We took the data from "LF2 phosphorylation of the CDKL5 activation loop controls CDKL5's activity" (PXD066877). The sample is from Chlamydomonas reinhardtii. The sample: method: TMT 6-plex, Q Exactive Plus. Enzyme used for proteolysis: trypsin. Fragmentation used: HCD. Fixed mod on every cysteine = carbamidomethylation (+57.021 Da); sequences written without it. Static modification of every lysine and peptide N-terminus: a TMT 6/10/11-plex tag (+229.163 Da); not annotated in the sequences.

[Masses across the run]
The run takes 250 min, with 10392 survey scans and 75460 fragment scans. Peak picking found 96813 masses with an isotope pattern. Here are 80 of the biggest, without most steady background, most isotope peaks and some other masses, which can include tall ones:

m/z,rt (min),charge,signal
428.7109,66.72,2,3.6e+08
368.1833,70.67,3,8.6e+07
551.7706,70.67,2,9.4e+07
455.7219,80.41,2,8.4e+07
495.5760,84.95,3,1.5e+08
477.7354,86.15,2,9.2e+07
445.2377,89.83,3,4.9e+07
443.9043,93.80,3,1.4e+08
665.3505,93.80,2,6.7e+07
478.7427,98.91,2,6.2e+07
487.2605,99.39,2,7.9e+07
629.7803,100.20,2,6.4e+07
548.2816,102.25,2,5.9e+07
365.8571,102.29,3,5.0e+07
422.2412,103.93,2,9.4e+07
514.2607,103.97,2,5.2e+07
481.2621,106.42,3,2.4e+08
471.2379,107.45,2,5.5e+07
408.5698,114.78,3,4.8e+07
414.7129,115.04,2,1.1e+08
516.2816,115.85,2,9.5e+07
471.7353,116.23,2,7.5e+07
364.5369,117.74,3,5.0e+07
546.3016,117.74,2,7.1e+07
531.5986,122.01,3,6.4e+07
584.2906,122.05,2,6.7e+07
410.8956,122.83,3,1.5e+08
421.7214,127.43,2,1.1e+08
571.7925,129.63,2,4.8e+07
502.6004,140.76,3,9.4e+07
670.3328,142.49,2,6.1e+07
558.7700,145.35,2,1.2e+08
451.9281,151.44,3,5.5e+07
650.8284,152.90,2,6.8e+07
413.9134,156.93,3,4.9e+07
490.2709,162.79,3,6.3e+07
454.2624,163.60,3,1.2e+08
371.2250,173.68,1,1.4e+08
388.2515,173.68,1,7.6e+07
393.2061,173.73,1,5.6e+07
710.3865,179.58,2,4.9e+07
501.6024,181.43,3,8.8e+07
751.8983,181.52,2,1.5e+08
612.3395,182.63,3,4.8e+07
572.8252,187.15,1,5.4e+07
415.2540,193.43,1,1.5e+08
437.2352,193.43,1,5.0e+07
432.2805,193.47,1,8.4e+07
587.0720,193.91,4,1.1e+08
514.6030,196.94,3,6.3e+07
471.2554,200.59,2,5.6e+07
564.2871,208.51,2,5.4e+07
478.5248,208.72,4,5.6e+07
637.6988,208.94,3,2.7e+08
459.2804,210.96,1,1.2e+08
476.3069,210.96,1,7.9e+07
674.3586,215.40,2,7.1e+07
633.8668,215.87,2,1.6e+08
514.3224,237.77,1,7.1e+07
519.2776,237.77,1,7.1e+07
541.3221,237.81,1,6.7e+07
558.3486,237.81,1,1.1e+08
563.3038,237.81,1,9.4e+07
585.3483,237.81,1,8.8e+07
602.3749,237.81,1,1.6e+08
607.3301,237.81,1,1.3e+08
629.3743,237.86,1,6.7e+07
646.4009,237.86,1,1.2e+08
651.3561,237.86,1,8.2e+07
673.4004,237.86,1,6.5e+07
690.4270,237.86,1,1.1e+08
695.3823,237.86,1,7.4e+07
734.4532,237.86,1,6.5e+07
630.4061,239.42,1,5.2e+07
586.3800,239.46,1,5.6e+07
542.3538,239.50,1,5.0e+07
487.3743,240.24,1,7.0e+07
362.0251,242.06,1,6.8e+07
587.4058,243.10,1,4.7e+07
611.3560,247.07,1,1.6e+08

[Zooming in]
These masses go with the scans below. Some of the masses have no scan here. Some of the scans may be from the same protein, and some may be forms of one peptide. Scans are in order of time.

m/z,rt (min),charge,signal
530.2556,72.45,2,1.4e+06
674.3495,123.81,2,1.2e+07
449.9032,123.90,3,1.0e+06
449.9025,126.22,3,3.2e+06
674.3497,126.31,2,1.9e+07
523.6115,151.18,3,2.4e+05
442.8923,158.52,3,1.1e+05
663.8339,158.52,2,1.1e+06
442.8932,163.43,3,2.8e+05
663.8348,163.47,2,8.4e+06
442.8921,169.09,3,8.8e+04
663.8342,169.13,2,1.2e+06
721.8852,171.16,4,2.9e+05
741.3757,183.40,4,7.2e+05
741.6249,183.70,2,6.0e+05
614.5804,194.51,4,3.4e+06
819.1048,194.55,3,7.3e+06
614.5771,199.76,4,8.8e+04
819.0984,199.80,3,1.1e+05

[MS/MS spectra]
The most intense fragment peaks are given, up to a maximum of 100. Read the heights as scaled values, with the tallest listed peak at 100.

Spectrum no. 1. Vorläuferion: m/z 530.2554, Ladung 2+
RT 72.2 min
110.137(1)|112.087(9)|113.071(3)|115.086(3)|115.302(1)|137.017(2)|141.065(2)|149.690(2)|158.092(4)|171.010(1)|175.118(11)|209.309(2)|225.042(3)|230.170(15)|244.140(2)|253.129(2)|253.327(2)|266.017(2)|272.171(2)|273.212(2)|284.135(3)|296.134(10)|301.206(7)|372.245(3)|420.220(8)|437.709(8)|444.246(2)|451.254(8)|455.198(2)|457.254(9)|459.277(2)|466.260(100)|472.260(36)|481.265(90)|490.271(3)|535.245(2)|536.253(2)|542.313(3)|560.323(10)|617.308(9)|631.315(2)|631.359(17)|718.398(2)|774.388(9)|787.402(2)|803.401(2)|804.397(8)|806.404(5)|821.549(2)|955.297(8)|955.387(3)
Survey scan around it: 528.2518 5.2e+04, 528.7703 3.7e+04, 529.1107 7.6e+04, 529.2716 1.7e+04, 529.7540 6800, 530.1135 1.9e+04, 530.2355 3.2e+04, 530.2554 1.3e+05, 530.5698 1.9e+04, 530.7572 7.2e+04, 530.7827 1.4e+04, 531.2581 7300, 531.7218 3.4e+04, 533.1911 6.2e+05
Assignments:
- 175.118: y1 +R
- 301.206: b1 +A
- 372.245: b2 +A
- 459.277: b3 +S
- 560.323: b4 +T
- 631.359: b5 +A
- 718.398: b6 +S
- 158.092: y1-NH3
- 244.140: y2-H3PO4
- 542.313: b4-H2O
- 787.402: b7-H3PO4
- 273.212: a1
- 481.265: precursor-H3PO4^2
- 112.087: imm(R-NH3)
- 230.170: whole tag
Top candidate: AASTASS[+79.9663]R, 0.95
Protein: SAM domain-containing protein (CHLRE_01g004550v5, A0A2K3E531)

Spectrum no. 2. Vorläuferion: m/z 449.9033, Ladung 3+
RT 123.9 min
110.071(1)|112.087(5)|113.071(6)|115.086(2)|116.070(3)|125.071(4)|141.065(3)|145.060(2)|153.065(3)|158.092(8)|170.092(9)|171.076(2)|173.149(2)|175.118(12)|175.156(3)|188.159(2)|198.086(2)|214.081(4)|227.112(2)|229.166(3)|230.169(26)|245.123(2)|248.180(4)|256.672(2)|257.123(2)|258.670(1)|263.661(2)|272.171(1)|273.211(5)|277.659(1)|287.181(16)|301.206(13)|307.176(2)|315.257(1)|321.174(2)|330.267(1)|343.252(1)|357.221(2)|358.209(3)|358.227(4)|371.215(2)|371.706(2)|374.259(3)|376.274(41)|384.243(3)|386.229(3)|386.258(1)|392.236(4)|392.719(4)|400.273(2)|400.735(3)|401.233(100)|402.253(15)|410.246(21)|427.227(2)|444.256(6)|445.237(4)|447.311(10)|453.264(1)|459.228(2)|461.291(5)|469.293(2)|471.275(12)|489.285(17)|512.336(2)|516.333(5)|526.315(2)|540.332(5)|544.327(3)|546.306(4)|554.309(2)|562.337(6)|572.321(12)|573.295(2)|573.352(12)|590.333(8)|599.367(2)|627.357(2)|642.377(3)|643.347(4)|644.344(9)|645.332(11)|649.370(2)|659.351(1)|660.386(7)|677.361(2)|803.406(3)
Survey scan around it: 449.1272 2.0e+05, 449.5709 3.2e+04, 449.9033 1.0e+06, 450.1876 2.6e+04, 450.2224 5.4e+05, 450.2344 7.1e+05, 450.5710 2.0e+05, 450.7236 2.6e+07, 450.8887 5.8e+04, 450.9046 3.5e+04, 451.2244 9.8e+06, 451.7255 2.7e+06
Assignments:
- 376.274: y1 +K
- 447.311: y2 +A
- 301.206: b1 +A
- 402.253: b2 +T
- 489.285: b3 +S
- 590.333: b4 +T
- 677.361: b5 +S
- 516.333: y3-H3PO4
- 258.670: y3-H3PO4^2
- 573.352: y4-H3PO4
- 287.181: y4-H3PO4^2
- 660.386: y5-H3PO4
- 384.243: b2-H2O
- 471.275: b3-H2O
- 572.321: b4-H2O
- 659.351: b5-H2O
- 803.406: b7-H3PO4
- 273.211: a1
- 374.259: a2
- 461.291: a3
- 562.337: a4
- 649.370: a5
- 230.169: whole tag
Top candidate: ATSTSGS[+79.9663]AK, 0.99
Protein: SAM domain-containing protein (CHLRE_01g004550v5, A0A2K3E531)

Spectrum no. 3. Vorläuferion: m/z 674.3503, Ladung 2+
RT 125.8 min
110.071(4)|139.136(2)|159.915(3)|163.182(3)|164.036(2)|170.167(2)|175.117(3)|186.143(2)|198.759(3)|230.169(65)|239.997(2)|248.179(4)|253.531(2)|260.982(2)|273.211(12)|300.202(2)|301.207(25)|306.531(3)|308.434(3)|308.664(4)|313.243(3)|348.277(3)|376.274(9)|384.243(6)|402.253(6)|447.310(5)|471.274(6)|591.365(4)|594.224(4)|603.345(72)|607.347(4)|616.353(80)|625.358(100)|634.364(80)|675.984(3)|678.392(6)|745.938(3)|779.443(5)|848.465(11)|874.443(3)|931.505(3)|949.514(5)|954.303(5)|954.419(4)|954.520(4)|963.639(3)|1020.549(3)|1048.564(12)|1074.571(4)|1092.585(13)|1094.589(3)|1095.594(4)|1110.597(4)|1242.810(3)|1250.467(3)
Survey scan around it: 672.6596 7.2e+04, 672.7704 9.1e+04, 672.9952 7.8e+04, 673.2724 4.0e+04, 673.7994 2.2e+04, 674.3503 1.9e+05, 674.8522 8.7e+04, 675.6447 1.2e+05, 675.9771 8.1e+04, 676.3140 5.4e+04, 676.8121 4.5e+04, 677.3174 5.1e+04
The same neutral mass as scan 2, in a different charge state, but 2 min later. A modification may sit on another residue here, which would move the fragments between the two sites. The peaks in common include that scan's b1, b2, y1 and y2.
Assignments:
- 376.274: y1 +K
- 447.310: y2 +A
- 591.365: y4 +GS
- 678.392: y5 +S
- 779.443: y6 +T
- 301.207: b1 +A
- 402.253: b2 +T
- 848.465: y7-H3PO4
- 949.514: y8-H3PO4
- 384.243: b2-H2O
- 471.274: b3-H3PO4
- 874.443: b8-H3PO4
- 273.211: a1
- 625.358: precursor-H3PO4^2
- 230.169: whole tag
Top candidate: ATS[+79.9663]TSGSAK, 0.95
Protein: SAM domain-containing protein (CHLRE_01g004550v5, A0A2K3E531)

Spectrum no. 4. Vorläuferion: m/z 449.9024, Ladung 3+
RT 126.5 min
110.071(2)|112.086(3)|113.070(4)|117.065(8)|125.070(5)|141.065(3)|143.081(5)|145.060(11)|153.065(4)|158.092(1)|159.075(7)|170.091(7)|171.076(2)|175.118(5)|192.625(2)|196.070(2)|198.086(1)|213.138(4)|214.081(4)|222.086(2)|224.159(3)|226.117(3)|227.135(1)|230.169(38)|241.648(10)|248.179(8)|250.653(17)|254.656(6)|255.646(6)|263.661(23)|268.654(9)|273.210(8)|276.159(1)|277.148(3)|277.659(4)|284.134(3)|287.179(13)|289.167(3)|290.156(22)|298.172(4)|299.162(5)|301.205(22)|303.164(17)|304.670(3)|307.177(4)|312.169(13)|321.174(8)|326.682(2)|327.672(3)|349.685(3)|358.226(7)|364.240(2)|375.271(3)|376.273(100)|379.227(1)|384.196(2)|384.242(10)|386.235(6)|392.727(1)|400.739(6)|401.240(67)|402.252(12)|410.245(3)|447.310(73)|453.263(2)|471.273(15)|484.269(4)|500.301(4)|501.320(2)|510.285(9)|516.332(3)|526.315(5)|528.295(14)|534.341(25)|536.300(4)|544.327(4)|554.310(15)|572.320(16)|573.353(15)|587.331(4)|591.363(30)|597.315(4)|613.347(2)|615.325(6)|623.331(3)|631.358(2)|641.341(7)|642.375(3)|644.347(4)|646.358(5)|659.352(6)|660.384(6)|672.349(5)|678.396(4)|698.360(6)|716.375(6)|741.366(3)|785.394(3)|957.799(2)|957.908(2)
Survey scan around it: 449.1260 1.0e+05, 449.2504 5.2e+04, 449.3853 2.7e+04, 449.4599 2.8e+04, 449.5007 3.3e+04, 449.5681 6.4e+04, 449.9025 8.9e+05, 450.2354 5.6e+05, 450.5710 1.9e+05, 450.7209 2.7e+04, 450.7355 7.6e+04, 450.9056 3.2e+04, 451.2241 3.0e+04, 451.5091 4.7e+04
Same neutral mass as scan 3, in a different charge state. Shared peaks include that scan's b1, b2, y1, y2, y4 and y5.
Assignments:
- 376.273: y1 +K
- 447.310: y2 +A
- 224.159: y2^2
- 534.341: y3 +S
- 591.363: y4 +G
- 678.396: y5 +S
- 301.205: b1 +A
- 402.252: b2 +T
- 516.332: y3-H2O
- 573.353: y4-H2O
- 287.179: y4-H2O^2
- 660.384: y5-H2O
- 384.242: b2-H2O
- 471.273: b3-H3PO4
- 572.320: b4-H3PO4
- 659.352: b5-H3PO4
- 716.375: b6-H3PO4
- 273.210: a1
- 117.065: internal SG-CO
- 141.065: internal SA-H2O
- 145.060: internal SG
- 159.075: internal SA
- 230.169: whole tag
Top candidate: ATS[+79.9663]TSGSAK, 0.75; alternatively ATST[+79.9663]SGSAK, 0.15
The fragments leave the site open.
Protein: SAM domain-containing protein (CHLRE_01g004550v5, A0A2K3E531)

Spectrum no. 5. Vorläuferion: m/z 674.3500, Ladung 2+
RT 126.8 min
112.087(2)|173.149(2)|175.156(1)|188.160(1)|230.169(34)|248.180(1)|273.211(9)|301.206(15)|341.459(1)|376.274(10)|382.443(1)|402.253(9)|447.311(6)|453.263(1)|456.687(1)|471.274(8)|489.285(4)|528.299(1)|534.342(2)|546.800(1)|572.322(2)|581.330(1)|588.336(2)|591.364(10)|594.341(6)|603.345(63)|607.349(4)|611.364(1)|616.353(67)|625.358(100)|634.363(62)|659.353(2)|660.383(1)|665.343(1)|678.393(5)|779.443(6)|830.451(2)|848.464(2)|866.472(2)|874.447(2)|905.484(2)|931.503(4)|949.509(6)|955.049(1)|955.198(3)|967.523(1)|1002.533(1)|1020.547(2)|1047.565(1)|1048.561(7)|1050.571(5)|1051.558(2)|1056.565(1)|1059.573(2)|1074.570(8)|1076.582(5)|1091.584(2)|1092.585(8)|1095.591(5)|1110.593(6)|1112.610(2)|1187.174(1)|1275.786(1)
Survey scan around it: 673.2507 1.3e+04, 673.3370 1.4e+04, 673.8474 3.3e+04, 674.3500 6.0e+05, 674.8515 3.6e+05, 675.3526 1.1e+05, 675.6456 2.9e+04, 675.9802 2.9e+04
The same precursor as scan 3. Recurring here: that scan's b1, b2, y1, y2, y4, y5 and y6.
Assignments:
- 376.274: y1 +K
- 447.311: y2 +A
- 534.342: y3 +S
- 591.364: y4 +G
- 678.393: y5 +S
- 779.443: y6 +T
- 301.206: b1 +A
- 402.253: b2 +T
- 660.383: y5-H2O
- 848.464: y7-H3PO4
- 949.509: y8-H3PO4
- 471.274: b3-H3PO4
- 572.322: b4-H3PO4
- 659.353: b5-H3PO4
- 874.447: b8-H3PO4
- 273.211: a1
- 625.358: precursor-H3PO4^2
- 665.343: precursor-H2O^2
- 230.169: whole tag
Top candidate: ATS[+79.9663]TSGSAK, 0.65; alternatively ATST[+79.9663]SGSAK, 0.25
The fragments leave the site open.
Protein: SAM domain-containing protein (CHLRE_01g004550v5, A0A2K3E531)

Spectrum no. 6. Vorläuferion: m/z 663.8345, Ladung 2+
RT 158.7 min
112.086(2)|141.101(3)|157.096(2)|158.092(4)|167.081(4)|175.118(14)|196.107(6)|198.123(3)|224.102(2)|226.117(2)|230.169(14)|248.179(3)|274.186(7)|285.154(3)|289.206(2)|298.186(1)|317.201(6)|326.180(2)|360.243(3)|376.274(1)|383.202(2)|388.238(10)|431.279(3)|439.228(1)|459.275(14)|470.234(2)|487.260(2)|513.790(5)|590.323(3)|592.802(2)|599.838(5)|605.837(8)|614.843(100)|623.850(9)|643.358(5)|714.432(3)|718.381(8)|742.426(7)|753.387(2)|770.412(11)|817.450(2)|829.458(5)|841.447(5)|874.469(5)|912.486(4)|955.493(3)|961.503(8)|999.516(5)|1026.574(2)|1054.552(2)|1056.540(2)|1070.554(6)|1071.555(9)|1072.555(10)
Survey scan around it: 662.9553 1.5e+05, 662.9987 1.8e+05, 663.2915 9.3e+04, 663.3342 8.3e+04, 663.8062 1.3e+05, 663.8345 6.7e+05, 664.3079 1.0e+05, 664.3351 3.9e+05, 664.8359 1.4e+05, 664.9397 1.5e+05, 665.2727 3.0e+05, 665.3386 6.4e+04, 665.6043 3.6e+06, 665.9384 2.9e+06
Assignments:
- 175.118: y1 +R
- 274.186: y2 +V
- 317.201: b1 +S
- 388.238: b2 +A
- 459.275: b3 +A
- 643.358: b5 +PS
- 742.426: b6 +V
- 829.458: b7 +S
- 158.092: y1-NH3
- 487.260: y5-H3PO4
- 770.412: y8-H3PO4
- 841.447: y9-H3PO4
- 912.486: y10-H3PO4
- 955.493: b9-H3PO4
- 289.206: a1
- 360.243: a2
- 431.279: a3
- 714.432: a6
- 614.843: precursor-H3PO4^2
- 112.086: imm(R-NH3)
- 230.169: whole tag
Top candidate: SAAPSVSGS[+79.9663]VR, 0.95; alternatively SAAPSVS[+79.9663]GSVR, 0.05
The fragments leave the site open.
Protein: SAM domain-containing protein (CHLRE_01g004550v5, A0A2K3E531)

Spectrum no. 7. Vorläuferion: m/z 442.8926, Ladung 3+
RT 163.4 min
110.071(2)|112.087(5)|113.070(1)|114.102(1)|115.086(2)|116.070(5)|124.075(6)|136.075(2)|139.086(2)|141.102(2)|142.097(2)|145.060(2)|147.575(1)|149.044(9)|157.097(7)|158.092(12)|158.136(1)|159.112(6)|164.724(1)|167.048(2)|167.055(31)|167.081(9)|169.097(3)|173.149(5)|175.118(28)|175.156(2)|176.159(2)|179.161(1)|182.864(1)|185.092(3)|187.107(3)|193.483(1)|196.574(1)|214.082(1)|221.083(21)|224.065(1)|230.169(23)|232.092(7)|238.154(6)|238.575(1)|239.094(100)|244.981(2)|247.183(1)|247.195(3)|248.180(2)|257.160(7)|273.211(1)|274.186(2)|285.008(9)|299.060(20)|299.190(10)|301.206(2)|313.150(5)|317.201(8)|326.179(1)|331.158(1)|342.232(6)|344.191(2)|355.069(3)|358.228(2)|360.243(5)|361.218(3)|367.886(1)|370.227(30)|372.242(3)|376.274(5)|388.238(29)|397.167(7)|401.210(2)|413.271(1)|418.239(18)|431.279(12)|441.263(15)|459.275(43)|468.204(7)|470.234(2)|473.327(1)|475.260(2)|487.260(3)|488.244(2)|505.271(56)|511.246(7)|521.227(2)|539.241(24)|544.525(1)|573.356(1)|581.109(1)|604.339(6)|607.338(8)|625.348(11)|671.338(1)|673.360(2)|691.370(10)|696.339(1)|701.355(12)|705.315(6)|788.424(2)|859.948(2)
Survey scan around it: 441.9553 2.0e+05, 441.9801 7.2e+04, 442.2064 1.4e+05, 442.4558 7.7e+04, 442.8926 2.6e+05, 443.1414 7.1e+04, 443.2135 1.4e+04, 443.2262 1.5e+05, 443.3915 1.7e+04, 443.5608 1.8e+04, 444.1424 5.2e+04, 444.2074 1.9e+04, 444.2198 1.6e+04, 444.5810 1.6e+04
Assignments:
- 175.118: y1 +R
- 274.186: y2 +V
- 361.218: y3 +S
- 418.239: y4 +G
- 505.271: y5 +S
- 604.339: y6 +V
- 691.370: y7 +S
- 788.424: y8 +P
- 397.167: b1 +S[+79.9663]
- 468.204: b2 +A
- 539.241: b3 +A
- 158.092: y1-NH3
- 257.160: y2-NH3
- 344.191: y3-NH3
- 401.210: y4-NH3
- 487.260: y5-H2O
- 488.244: y5-NH3
- 673.360: y7-H2O
- 370.227: b2-H3PO4
- 441.263: b3-H3PO4
- 521.227: b3-H2O
- 625.348: b5-H3PO4
- 705.315: b5-H2O
- 511.246: a3
- 214.082: internal SGS-H2O
- 232.092: internal SGS
- 331.158: internal SVSG
- 112.087: imm(R-NH3)
- 230.169: whole tag
Top candidate: S[+79.9663]AAPSVSGSVR, 0.99
Protein: SAM domain-containing protein (CHLRE_01g004550v5, A0A2K3E531)

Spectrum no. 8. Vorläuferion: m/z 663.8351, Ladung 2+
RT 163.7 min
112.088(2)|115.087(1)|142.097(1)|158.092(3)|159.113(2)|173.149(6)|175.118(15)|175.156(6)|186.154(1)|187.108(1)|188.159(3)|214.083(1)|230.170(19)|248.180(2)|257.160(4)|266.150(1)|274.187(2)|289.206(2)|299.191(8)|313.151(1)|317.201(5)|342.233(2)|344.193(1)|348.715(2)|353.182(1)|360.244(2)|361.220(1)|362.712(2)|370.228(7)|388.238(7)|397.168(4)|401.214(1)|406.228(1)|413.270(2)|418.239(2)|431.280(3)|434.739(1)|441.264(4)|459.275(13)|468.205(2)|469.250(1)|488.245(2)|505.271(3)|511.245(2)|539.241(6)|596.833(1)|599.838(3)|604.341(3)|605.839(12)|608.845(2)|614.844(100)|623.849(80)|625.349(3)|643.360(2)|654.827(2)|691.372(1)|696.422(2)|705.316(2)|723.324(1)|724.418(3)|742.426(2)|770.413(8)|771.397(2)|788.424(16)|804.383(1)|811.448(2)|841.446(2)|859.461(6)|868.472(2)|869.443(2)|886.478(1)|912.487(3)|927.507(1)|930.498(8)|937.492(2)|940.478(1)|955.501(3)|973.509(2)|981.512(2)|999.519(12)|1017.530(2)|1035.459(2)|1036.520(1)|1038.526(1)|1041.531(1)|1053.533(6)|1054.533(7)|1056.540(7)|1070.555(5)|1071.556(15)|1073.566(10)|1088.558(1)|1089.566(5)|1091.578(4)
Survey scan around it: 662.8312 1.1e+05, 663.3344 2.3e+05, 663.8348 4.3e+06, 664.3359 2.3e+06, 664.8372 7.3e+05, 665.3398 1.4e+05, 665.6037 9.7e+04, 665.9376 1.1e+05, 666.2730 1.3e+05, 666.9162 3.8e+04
The same neutral mass as scan 7, in a different charge state and at about the same time. Recurring here: that scan's y1, y2, y3, y4, y5, y6, y7 and y8.
Assignments:
- 175.118: y1 +R
- 274.187: y2 +V
- 361.220: y3 +S
- 418.239: y4 +G
- 505.271: y5 +S
- 604.341: y6 +V
- 691.372: y7 +S
- 788.424: y8 +P
- 859.461: y9 +A
- 930.498: y10 +A
- 397.168: b1 +S[+79.9663]
- 468.205: b2 +A
- 539.241: b3 +A
- 723.324: b5 +PS
- 158.092: y1-NH3
- 257.160: y2-NH3
- 344.193: y3-NH3
- 401.214: y4-NH3
- 488.245: y5-NH3
- 770.413: y8-H2O
- 771.397: y8-NH3
- 841.446: y9-H2O
- 912.487: y10-H2O
- 370.228: b2-H3PO4
- 441.264: b3-H3PO4
- 625.349: b5-H3PO4
- 705.316: b5-H2O
- 724.418: b6-H3PO4
- 804.383: b6-H2O
- 811.448: b7-H3PO4
- 868.472: b8-H3PO4
- 955.501: b9-H3PO4
- 1035.459: b9-H2O
- 511.245: a3
- 614.844: precursor-H3PO4^2
- 654.827: precursor-H2O^2
- 159.113: internal SV-CO
- 187.108: internal SV
- 112.088: imm(R-NH3)
- 230.170: whole tag
Top candidate: S[+79.9663]AAPSVSGSVR, 0.99
Protein: SAM domain-containing protein (CHLRE_01g004550v5, A0A2K3E531)

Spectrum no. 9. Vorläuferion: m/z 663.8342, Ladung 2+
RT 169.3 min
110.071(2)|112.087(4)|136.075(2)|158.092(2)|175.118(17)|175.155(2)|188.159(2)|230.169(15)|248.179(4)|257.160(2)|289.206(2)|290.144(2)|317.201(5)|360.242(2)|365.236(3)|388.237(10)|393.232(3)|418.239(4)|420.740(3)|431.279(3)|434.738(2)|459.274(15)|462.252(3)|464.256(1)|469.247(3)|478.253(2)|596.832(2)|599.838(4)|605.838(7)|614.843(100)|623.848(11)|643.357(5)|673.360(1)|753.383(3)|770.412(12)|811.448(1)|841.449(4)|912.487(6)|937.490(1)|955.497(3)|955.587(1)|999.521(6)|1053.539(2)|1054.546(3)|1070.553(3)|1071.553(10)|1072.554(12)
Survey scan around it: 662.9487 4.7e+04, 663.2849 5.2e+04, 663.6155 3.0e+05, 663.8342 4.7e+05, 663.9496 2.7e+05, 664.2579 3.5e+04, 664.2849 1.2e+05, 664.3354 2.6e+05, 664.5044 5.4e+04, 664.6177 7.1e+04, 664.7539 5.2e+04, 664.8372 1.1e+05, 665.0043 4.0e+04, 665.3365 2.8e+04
The same precursor as scan 6, but 11 min later. A modification may sit on another residue here, which would move the fragments between the two sites. The peaks in common include that scan's b1, b2, b3, b5 and y1.
Assignments:
- 175.118: y1 +R
- 418.239: y4 +GSV
- 317.201: b1 +S
- 388.237: b2 +A
- 459.274: b3 +A
- 643.357: b5 +PS
- 158.092: y1-NH3
- 257.160: y2-NH3
- 673.360: y7-H3PO4
- 770.412: y8-H3PO4
- 841.449: y9-H3PO4
- 912.487: y10-H3PO4
- 811.448: b7-H3PO4
- 955.497: b9-H3PO4
- 289.206: a1
- 360.242: a2
- 431.279: a3
- 614.843: precursor-H3PO4^2
- 112.087: imm(R-NH3)
- 230.169: whole tag
Top candidate: SAAPSVS[+79.9663]GSVR, 0.95
Protein: SAM domain-containing protein (CHLRE_01g004550v5, A0A2K3E531)

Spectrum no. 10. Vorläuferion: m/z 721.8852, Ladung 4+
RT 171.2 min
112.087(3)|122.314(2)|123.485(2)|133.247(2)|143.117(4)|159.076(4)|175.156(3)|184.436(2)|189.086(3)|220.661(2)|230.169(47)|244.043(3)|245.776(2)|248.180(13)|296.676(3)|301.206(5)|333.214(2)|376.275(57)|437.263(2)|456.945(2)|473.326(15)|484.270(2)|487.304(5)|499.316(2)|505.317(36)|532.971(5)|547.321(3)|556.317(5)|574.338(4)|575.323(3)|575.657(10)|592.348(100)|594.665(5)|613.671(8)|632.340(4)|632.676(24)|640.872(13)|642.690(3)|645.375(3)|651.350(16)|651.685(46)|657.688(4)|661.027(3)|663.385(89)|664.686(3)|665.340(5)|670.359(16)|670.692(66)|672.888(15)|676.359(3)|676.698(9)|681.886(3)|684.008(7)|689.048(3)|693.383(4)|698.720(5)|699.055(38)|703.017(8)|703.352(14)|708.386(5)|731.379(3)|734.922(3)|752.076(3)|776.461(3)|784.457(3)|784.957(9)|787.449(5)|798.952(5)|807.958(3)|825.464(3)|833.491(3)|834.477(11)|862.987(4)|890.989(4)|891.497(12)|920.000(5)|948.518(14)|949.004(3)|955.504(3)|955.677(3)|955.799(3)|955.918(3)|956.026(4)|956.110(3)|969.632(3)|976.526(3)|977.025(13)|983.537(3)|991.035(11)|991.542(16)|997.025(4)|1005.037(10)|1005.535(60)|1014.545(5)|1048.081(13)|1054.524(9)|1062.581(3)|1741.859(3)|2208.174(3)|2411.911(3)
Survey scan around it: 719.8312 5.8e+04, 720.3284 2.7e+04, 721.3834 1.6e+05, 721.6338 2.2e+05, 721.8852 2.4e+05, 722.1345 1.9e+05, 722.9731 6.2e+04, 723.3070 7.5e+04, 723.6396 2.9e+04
Assignments:
- 376.275: y1 +K
- 505.317: y2 +E
- 592.348: y3 +S
- 296.676: y3^2
- 663.385: y4 +A
- 833.491: y6 +GL
- 301.206: b1 +A
- 684.008: b19^3
- 703.017: b20^3 +G
- 487.304: y2-H2O
- 574.338: y3-H2O
- 575.323: y3-NH3
- 645.375: y4-H2O
- 484.270: b4-H3PO4
- 499.316: b6-H3PO4^2
- 890.989: b16-H3PO4^2
- 976.526: b19-H3PO4^2
- 1005.037: b20-H3PO4^2
- 112.087: imm(R-NH3)
- 230.169: whole tag
- 703.352: b20^3 isotope
- 891.497: b16-H3PO4^2 isotope
- 977.025: b19-H3PO4^2 isotope
- 1005.535: b20-H3PO4^2 isotope
Top candidate: AGGS[+79.9663]RKPSQTGGAAGGGGGGLASEK picked at isotope +2, 0.65; alternatively AGGS[+79.9663]RKPSQ[+0.9840]TGGAAGGGGGGLASEK picked at isotope +1, 0.10; alternatively AGGSRKPSQT[+79.9663]GGAAGGGGGGLASEK picked at isotope +2, 0.05; alternatively AGGSRKPS[+79.9663]QTGGAAGGGGGGLASEK picked at isotope +2, 0.05
Protein: SAM domain-containing protein (CHLRE_01g004550v5, A0A2K3E531)

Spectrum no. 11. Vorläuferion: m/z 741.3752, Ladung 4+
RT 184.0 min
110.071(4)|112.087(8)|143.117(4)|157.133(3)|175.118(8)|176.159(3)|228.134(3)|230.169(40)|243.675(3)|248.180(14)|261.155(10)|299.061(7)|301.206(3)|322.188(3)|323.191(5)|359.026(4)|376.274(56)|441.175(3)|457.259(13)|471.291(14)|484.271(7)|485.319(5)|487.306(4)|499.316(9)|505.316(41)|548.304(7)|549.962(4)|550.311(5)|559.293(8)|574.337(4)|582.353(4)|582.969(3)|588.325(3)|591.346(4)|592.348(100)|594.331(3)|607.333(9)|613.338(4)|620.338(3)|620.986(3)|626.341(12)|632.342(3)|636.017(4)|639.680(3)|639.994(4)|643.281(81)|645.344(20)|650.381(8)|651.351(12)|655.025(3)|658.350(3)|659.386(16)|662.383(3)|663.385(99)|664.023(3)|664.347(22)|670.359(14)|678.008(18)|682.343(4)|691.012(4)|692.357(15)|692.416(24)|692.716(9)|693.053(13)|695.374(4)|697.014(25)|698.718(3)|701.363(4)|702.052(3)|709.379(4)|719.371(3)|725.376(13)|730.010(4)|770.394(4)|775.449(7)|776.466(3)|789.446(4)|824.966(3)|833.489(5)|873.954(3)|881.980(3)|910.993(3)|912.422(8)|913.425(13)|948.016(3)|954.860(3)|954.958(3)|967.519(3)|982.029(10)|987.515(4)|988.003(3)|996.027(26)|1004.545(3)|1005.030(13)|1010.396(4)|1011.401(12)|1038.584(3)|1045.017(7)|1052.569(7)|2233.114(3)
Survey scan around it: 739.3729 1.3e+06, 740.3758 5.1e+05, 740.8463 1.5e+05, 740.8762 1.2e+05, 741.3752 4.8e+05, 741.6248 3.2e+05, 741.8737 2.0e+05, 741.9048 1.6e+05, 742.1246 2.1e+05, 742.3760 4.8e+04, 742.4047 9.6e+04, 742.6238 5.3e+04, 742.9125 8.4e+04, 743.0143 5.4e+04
Assignments:
- 376.274: y1 +K
- 505.316: y2 +E
- 592.348: y3 +S
- 663.385: y4 +A
- 776.466: y5 +L
- 833.489: y6 +G
- 1004.545: y9 +GGG
- 301.206: b1 +A
- 548.304: b6^2
- 487.306: y2-H2O
- 574.337: y3-H2O
- 323.191: y4-H2O^2
- 484.271: b4-H3PO4
- 499.316: b6-H3PO4^2
- 695.374: b9-H3PO4^2
- 873.954: b14-H3PO4^2
- 988.003: b18-H3PO4^2
- 1045.017: b20-H3PO4^2
- 228.134: internal GGL
- 112.087: imm(R-NH3)
- 230.169: whole tag
Top candidate: AGGS[+79.9663]RKPS[+79.9663]QTGGAAGGGGGGLASEK, 0.90; alternatively AGGS[+79.9663]RKPSQT[+79.9663]GGAAGGGGGGLASEK, 0.05
The fragments leave the site open.
Protein: SAM domain-containing protein (CHLRE_01g004550v5, A0A2K3E531)

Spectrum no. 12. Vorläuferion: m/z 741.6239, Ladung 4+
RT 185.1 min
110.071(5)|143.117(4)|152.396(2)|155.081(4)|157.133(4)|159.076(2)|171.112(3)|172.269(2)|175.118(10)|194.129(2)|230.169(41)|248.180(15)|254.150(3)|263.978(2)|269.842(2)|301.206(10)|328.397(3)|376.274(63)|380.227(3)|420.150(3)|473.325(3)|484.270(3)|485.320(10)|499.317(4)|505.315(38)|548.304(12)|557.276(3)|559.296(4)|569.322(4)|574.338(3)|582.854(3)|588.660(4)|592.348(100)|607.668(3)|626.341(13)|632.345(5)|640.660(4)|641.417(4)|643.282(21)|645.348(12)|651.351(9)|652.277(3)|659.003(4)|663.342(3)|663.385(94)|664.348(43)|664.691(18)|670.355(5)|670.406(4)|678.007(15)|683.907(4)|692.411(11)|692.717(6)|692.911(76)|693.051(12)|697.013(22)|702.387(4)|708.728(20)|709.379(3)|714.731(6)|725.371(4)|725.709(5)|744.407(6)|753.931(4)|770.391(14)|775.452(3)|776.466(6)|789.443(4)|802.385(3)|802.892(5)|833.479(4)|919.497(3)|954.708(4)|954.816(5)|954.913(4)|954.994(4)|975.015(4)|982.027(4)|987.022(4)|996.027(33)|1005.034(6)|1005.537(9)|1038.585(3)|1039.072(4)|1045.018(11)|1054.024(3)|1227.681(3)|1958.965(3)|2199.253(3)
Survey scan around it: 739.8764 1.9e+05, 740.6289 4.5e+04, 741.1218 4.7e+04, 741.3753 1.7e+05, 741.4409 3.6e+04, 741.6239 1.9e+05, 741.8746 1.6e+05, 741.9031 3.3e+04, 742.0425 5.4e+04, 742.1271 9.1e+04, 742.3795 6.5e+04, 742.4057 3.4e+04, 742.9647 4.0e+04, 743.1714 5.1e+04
Assignments:
- 376.274: y1 +K
- 505.315: y2 +E
- 592.348: y3 +S
- 663.385: y4 +A
- 776.466: y5 +L
- 301.206: b1 +A
- 548.304: b6^2
- 574.338: y3-H2O
- 380.227: y5-NH3^2
- 484.270: b4-H3PO4
- 499.317: b6-H3PO4^2
- 1045.018: b20-H3PO4^2
- 670.406: internal KPSQ
- 230.169: whole tag
Top candidate: AGGS[+79.9663]RKPSQT[+79.9663]GGAAGGGGGGLASEK picked at isotope +1, 0.45; alternatively AGGS[+79.9663]RKPS[+79.9663]QTGGAAGGGGGGLASEK picked at isotope +1, 0.45
The fragments leave the site open.
Protein: SAM domain-containing protein (CHLRE_01g004550v5, A0A2K3E531)

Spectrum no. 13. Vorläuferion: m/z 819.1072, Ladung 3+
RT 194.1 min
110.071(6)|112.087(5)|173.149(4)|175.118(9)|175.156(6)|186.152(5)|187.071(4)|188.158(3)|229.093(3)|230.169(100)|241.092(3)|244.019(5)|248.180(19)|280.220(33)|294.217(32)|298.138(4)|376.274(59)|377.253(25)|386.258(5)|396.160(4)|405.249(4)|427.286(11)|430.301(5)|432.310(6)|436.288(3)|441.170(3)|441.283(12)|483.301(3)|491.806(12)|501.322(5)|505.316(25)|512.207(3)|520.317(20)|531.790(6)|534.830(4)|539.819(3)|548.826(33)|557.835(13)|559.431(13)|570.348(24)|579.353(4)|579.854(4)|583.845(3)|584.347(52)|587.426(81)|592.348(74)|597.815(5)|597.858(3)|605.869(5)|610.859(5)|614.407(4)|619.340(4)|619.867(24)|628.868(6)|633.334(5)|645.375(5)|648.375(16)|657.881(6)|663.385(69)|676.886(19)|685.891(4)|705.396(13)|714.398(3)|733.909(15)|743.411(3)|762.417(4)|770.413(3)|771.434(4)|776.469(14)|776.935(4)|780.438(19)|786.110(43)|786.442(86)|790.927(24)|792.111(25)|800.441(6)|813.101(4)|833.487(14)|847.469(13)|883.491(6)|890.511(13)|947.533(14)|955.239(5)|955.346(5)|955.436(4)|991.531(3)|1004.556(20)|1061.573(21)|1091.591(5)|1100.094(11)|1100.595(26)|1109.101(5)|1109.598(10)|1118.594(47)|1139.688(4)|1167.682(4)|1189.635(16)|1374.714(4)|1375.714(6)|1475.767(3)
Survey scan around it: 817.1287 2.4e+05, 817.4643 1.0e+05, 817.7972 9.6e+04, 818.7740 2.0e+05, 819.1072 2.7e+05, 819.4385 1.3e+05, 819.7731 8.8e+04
Assignments:
- 376.274: y1 +K
- 505.316: y2 +E
- 592.348: y3 +S
- 663.385: y4 +A
- 776.469: y5 +L
- 833.487: y6 +G
- 890.511: y7 +G
- 947.533: y8 +G
- 1004.556: y9 +G
- 1061.573: y10 +G
- 1118.594: y11 +G
- 1189.635: y12 +A
- 1374.714: y15 +GGA
- 1475.767: y16 +T
- 587.426: b1 +K
- 294.217: b1^2
- 597.815: b7^2
- 633.334: b8^2 +A
- 645.375: y4-H2O
- 1100.595: y11-H2O
- 377.253: b3-H3PO4^2
- 441.283: b4-H3PO4^2
- 491.806: b5-H3PO4^2
- 531.790: b5-H2O^2
- 520.317: b6-H3PO4^2
- 548.826: b7-H3PO4^2
- 1167.682: b8-H3PO4
- 584.347: b8-H3PO4^2
- 619.867: b9-H3PO4^2
- 1375.714: b10-H2O
- 648.375: b10-H3PO4^2
- 676.886: b11-H3PO4^2
- 705.396: b12-H3PO4^2
- 733.909: b13-H3PO4^2
- 762.417: b14-H3PO4^2
- 790.927: b15-H3PO4^2
- 847.469: b16-H3PO4^2
- 559.431: a1
- 786.110: precursor-H3PO4^3
- 229.093: internal GGGG
- 230.169: whole tag
- 786.442: precursor-H3PO4^3 isotope
Top candidate: KPS[+79.9663]QTGGAAGGGGGGLASEK picked at isotope +1, 0.95
Protein: SAM domain-containing protein (CHLRE_01g004550v5, A0A2K3E531)

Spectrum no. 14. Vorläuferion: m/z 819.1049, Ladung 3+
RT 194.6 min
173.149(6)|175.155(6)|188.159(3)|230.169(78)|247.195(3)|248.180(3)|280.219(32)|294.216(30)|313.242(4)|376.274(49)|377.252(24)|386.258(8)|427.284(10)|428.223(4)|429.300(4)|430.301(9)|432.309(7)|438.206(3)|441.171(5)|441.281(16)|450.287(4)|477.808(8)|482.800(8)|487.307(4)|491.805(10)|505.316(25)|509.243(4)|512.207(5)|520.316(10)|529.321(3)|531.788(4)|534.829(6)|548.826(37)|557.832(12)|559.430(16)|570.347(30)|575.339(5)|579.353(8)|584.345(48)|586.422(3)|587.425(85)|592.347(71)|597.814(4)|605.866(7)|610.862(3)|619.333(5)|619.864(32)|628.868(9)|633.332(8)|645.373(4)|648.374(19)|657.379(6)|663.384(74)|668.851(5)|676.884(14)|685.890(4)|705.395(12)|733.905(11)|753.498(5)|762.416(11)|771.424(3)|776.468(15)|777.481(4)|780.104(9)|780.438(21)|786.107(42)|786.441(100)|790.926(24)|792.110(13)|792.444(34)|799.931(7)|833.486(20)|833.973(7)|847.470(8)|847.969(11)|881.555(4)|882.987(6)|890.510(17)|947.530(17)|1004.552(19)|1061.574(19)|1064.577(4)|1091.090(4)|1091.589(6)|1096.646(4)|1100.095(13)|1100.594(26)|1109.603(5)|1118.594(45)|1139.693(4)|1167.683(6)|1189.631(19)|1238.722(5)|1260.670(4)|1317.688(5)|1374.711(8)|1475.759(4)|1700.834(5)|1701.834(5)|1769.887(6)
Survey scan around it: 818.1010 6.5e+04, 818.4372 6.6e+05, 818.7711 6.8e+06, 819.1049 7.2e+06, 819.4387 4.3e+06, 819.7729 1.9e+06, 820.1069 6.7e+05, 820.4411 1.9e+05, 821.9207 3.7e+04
Assignments:
- 376.274: y1 +K
- 505.316: y2 +E
- 592.347: y3 +S
- 663.384: y4 +A
- 776.468: y5 +L
- 833.486: y6 +G
- 890.510: y7 +G
- 947.530: y8 +G
- 1004.552: y9 +G
- 1061.574: y10 +G
- 1118.594: y11 +G
- 1189.631: y12 +A
- 1260.670: y13 +A
- 1317.688: y14 +G
- 1374.711: y15 +G
- 1475.759: y16 +T
- 587.425: b1 +K
- 294.216: b1^2
- 597.814: b7^2
- 633.332: b8^2 +A
- 668.851: b9^2 +A
- 487.307: y2-H2O
- 645.373: y4-H2O
- 1769.887: y19-H3PO4
- 753.498: b3-H3PO4
- 377.252: b3-H3PO4^2
- 881.555: b4-H3PO4
- 441.281: b4-H3PO4^2
- 491.805: b5-H3PO4^2
- 531.788: b5-H2O^2
- 520.316: b6-H3PO4^2
- 1096.646: b7-H3PO4
- 548.826: b7-H3PO4^2
- 1167.683: b8-H3PO4
- 584.345: b8-H3PO4^2
- 1238.722: b9-H3PO4
- 619.864: b9-H3PO4^2
- 648.374: b10-H3PO4^2
- 676.884: b11-H3PO4^2
- 705.395: b12-H3PO4^2
- 733.905: b13-H3PO4^2
- 762.416: b14-H3PO4^2
- 790.926: b15-H3PO4^2
- 847.470: b16-H3PO4^2
- 882.987: b17-H3PO4^2
- 559.430: a1
- 786.107: precursor-H3PO4^3
- 230.169: whole tag
- 786.441: precursor-H3PO4^3 isotope
- 847.969: b16-H3PO4^2 isotope
Top candidate: KPS[+79.9663]QTGGAAGGGGGGLASEK picked at isotope +1, 0.95; alternatively KPSQT[+79.9663]GGAAGGGGGGLASEK picked at isotope +1, 0.05
The fragments leave the site open.
Protein: SAM domain-containing protein (CHLRE_01g004550v5, A0A2K3E531)

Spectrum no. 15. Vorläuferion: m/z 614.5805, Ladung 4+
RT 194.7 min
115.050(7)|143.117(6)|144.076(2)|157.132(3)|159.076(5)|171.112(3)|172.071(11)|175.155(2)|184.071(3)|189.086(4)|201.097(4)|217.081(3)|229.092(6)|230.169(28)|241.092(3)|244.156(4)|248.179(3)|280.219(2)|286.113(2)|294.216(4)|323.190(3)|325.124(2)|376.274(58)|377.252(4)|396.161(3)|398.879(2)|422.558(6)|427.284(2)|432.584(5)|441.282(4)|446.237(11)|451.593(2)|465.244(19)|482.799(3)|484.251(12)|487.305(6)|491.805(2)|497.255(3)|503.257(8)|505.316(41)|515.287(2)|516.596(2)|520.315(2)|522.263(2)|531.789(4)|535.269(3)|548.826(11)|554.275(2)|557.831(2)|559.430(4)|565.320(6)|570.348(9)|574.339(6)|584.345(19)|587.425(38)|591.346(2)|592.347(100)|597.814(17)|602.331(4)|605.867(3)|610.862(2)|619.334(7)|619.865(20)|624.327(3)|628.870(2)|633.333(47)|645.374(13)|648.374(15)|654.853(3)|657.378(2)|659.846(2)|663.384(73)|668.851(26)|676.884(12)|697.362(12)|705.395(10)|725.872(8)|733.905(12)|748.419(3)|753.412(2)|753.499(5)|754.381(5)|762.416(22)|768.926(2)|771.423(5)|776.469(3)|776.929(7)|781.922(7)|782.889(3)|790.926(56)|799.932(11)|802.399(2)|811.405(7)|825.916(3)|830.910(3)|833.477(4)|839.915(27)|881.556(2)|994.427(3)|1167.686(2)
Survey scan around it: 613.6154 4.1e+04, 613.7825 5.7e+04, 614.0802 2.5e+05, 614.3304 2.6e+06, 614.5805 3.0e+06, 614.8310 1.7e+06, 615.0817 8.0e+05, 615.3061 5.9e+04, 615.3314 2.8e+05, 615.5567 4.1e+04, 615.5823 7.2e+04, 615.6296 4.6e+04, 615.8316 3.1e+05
Assignments:
- 376.274: y1 +K
- 505.316: y2 +E
- 592.347: y3 +S
- 663.384: y4 +A
- 776.469: y5 +L
- 587.425: b1 +K
- 294.216: b1^2
- 597.814: b7^2
- 633.333: b8^2 +A
- 668.851: b9^2 +A
- 697.362: b10^2 +G
- 725.872: b11^2 +G
- 754.381: b12^2 +G
- 782.889: b13^2 +G
- 811.405: b14^2 +G
- 839.915: b15^2 +G
- 487.305: y2-H2O
- 244.156: y2-H2O^2
- 574.339: y3-H2O
- 645.374: y4-H2O
- 323.190: y4-H2O^2
- 753.499: b3-H3PO4
- 377.252: b3-H3PO4^2
- 881.556: b4-H3PO4
- 441.282: b4-H3PO4^2
- 491.805: b5-H3PO4^2
- 531.789: b5-H2O^2
- 520.315: b6-H3PO4^2
- 548.826: b7-H3PO4^2
- 1167.686: b8-H3PO4
- 584.345: b8-H3PO4^2
- 624.327: b8-H2O^2
- 619.865: b9-H3PO4^2
- 659.846: b9-H2O^2
- 648.374: b10-H3PO4^2
- 676.884: b11-H3PO4^2
- 705.395: b12-H3PO4^2
- 733.905: b13-H3PO4^2
- 762.416: b14-H3PO4^2
- 802.399: b14-H2O^2
- 790.926: b15-H3PO4^2
- 830.910: b15-H2O^2
- 559.430: a1
- 115.050: internal GG
- 143.117: internal GL-CO
- 159.076: internal TG
- 171.112: internal GL
- 172.071: internal GGG
- 189.086: internal SE-CO
- 217.081: internal SE
- 229.092: internal GGGG
- 230.169: whole tag
Top candidate: KPS[+79.9663]QTGGAAGGGGGGLASEK picked at isotope +1, 0.99
Protein: SAM domain-containing protein (CHLRE_01g004550v5, A0A2K3E531)

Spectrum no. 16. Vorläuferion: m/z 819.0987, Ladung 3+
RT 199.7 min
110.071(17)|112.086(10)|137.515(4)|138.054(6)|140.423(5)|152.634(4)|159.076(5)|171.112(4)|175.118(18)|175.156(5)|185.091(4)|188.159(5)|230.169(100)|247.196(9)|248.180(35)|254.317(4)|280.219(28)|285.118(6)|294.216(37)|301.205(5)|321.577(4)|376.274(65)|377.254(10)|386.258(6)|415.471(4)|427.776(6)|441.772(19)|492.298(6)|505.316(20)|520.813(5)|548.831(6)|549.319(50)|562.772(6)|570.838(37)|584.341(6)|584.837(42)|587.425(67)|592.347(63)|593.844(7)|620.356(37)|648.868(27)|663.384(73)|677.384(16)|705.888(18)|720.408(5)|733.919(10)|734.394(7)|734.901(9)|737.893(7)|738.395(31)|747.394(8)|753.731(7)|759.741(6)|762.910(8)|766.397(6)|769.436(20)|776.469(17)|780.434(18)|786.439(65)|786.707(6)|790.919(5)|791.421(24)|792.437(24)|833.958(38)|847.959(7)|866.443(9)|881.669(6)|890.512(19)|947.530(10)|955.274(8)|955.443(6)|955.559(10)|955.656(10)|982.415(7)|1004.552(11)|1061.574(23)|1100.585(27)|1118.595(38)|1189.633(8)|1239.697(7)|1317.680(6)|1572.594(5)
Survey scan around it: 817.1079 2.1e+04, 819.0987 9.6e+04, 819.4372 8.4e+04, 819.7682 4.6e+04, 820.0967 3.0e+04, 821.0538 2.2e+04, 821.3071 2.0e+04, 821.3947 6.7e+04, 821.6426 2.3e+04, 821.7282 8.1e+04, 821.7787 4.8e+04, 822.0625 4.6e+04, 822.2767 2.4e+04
Against scan 11, the neutral mass is about 507.20 Da lighter. Shared peaks include scan 11's y1, y2, y3, y4, y5 and y9.
Assignments:
- 376.274: y1 +K
- 505.316: y2 +E
- 592.347: y3 +S
- 663.384: y4 +A
- 776.469: y5 +L
- 890.512: y7 +GG
- 947.530: y8 +G
- 1004.552: y9 +G
- 1061.574: y10 +G
- 1118.595: y11 +G
- 1189.633: y12 +A
- 1317.680: y14 +GA
- 587.425: b1 +K
- 294.216: b1^2
- 1100.585: y11-H2O
- 377.254: b3-H3PO4^2
- 441.772: b4-H3PO4^2
- 492.298: b5-H3PO4^2
- 520.813: b6-H3PO4^2
- 549.319: b7-H3PO4^2
- 584.837: b8-H3PO4^2
- 1239.697: b9-H3PO4
- 620.356: b9-H3PO4^2
- 648.868: b10-H3PO4^2
- 705.888: b12-H3PO4^2
- 734.394: b13-H3PO4^2
- 762.910: b14-H3PO4^2
- 791.421: b15-H3PO4^2
- 847.959: b16-H3PO4^2
- 786.439: precursor-H3PO4^3
- 159.076: internal TG
- 171.112: internal GL
- 230.169: whole tag
- 734.901: b13-H3PO4^2 isotope
Top candidate: KPS[+79.9663]Q[+0.9840]TGGAAGGGGGGLASEK, 0.90
Protein: SAM domain-containing protein (CHLRE_01g004550v5, A0A2K3E531)

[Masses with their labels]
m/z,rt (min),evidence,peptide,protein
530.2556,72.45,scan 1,AASTASS[+79.9663]R,SAM domain-containing protein (A0A2K3E531)
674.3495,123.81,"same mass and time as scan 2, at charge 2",ATSTSGS[+79.9663]AK,SAM domain-containing protein (A0A2K3E531)
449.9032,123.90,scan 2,ATSTSGS[+79.9663]AK,SAM domain-containing protein (A0A2K3E531)
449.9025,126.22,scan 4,ATS[+79.9663]TSGSAK (site uncertain),SAM domain-containing protein (A0A2K3E531)
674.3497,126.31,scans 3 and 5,ATS[+79.9663]TSGSAK,SAM domain-containing protein (A0A2K3E531)
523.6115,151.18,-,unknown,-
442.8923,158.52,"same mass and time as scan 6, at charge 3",SAAPSVSGS[+79.9663]VR (site uncertain),SAM domain-containing protein (A0A2K3E531)
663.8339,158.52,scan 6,SAAPSVSGS[+79.9663]VR (site uncertain),SAM domain-containing protein (A0A2K3E531)
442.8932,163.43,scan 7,S[+79.9663]AAPSVSGSVR,SAM domain-containing protein (A0A2K3E531)
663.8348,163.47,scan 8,S[+79.9663]AAPSVSGSVR,SAM domain-containing protein (A0A2K3E531)
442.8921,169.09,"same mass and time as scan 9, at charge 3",SAAPSVS[+79.9663]GSVR,SAM domain-containing protein (A0A2K3E531)
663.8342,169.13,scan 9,SAAPSVS[+79.9663]GSVR,SAM domain-containing protein (A0A2K3E531)
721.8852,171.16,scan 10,AGGS[+79.9663]RKPSQTGGAAGGGGGGLASEK picked at isotope +2 (modification uncertain),SAM domain-containing protein (A0A2K3E531)
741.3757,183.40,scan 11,AGGS[+79.9663]RKPS[+79.9663]QTGGAAGGGGGGLASEK (site uncertain),SAM domain-containing protein (A0A2K3E531)
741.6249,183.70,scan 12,AGGS[+79.9663]RKPSQT[+79.9663]GGAAGGGGGGLASEK picked at isotope +1 (site uncertain),SAM domain-containing protein (A0A2K3E531)
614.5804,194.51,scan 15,KPS[+79.9663]QTGGAAGGGGGGLASEK picked at isotope +1,SAM domain-containing protein (A0A2K3E531)
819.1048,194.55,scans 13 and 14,KPS[+79.9663]QTGGAAGGGGGGLASEK picked at isotope +1,SAM domain-containing protein (A0A2K3E531)
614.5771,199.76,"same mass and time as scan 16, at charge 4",KPS[+79.9663]Q[+0.9840]TGGAAGGGGGGLASEK,SAM domain-containing protein (A0A2K3E531)
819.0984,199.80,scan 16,KPS[+79.9663]Q[+0.9840]TGGAAGGGGGGLASEK,SAM domain-containing protein (A0A2K3E531)

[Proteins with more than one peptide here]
- Scans 1, 2, 3, 4, 5, 6, 7, 8, 9, 10, 11, 12, 13, 14, 15 and 16: 5 peptides of SAM domain-containing protein (CHLRE_01g004550v5, A0A2K3E531). These scans cover residues 54-89, 123-131 and 174-181 of its 1306 residues.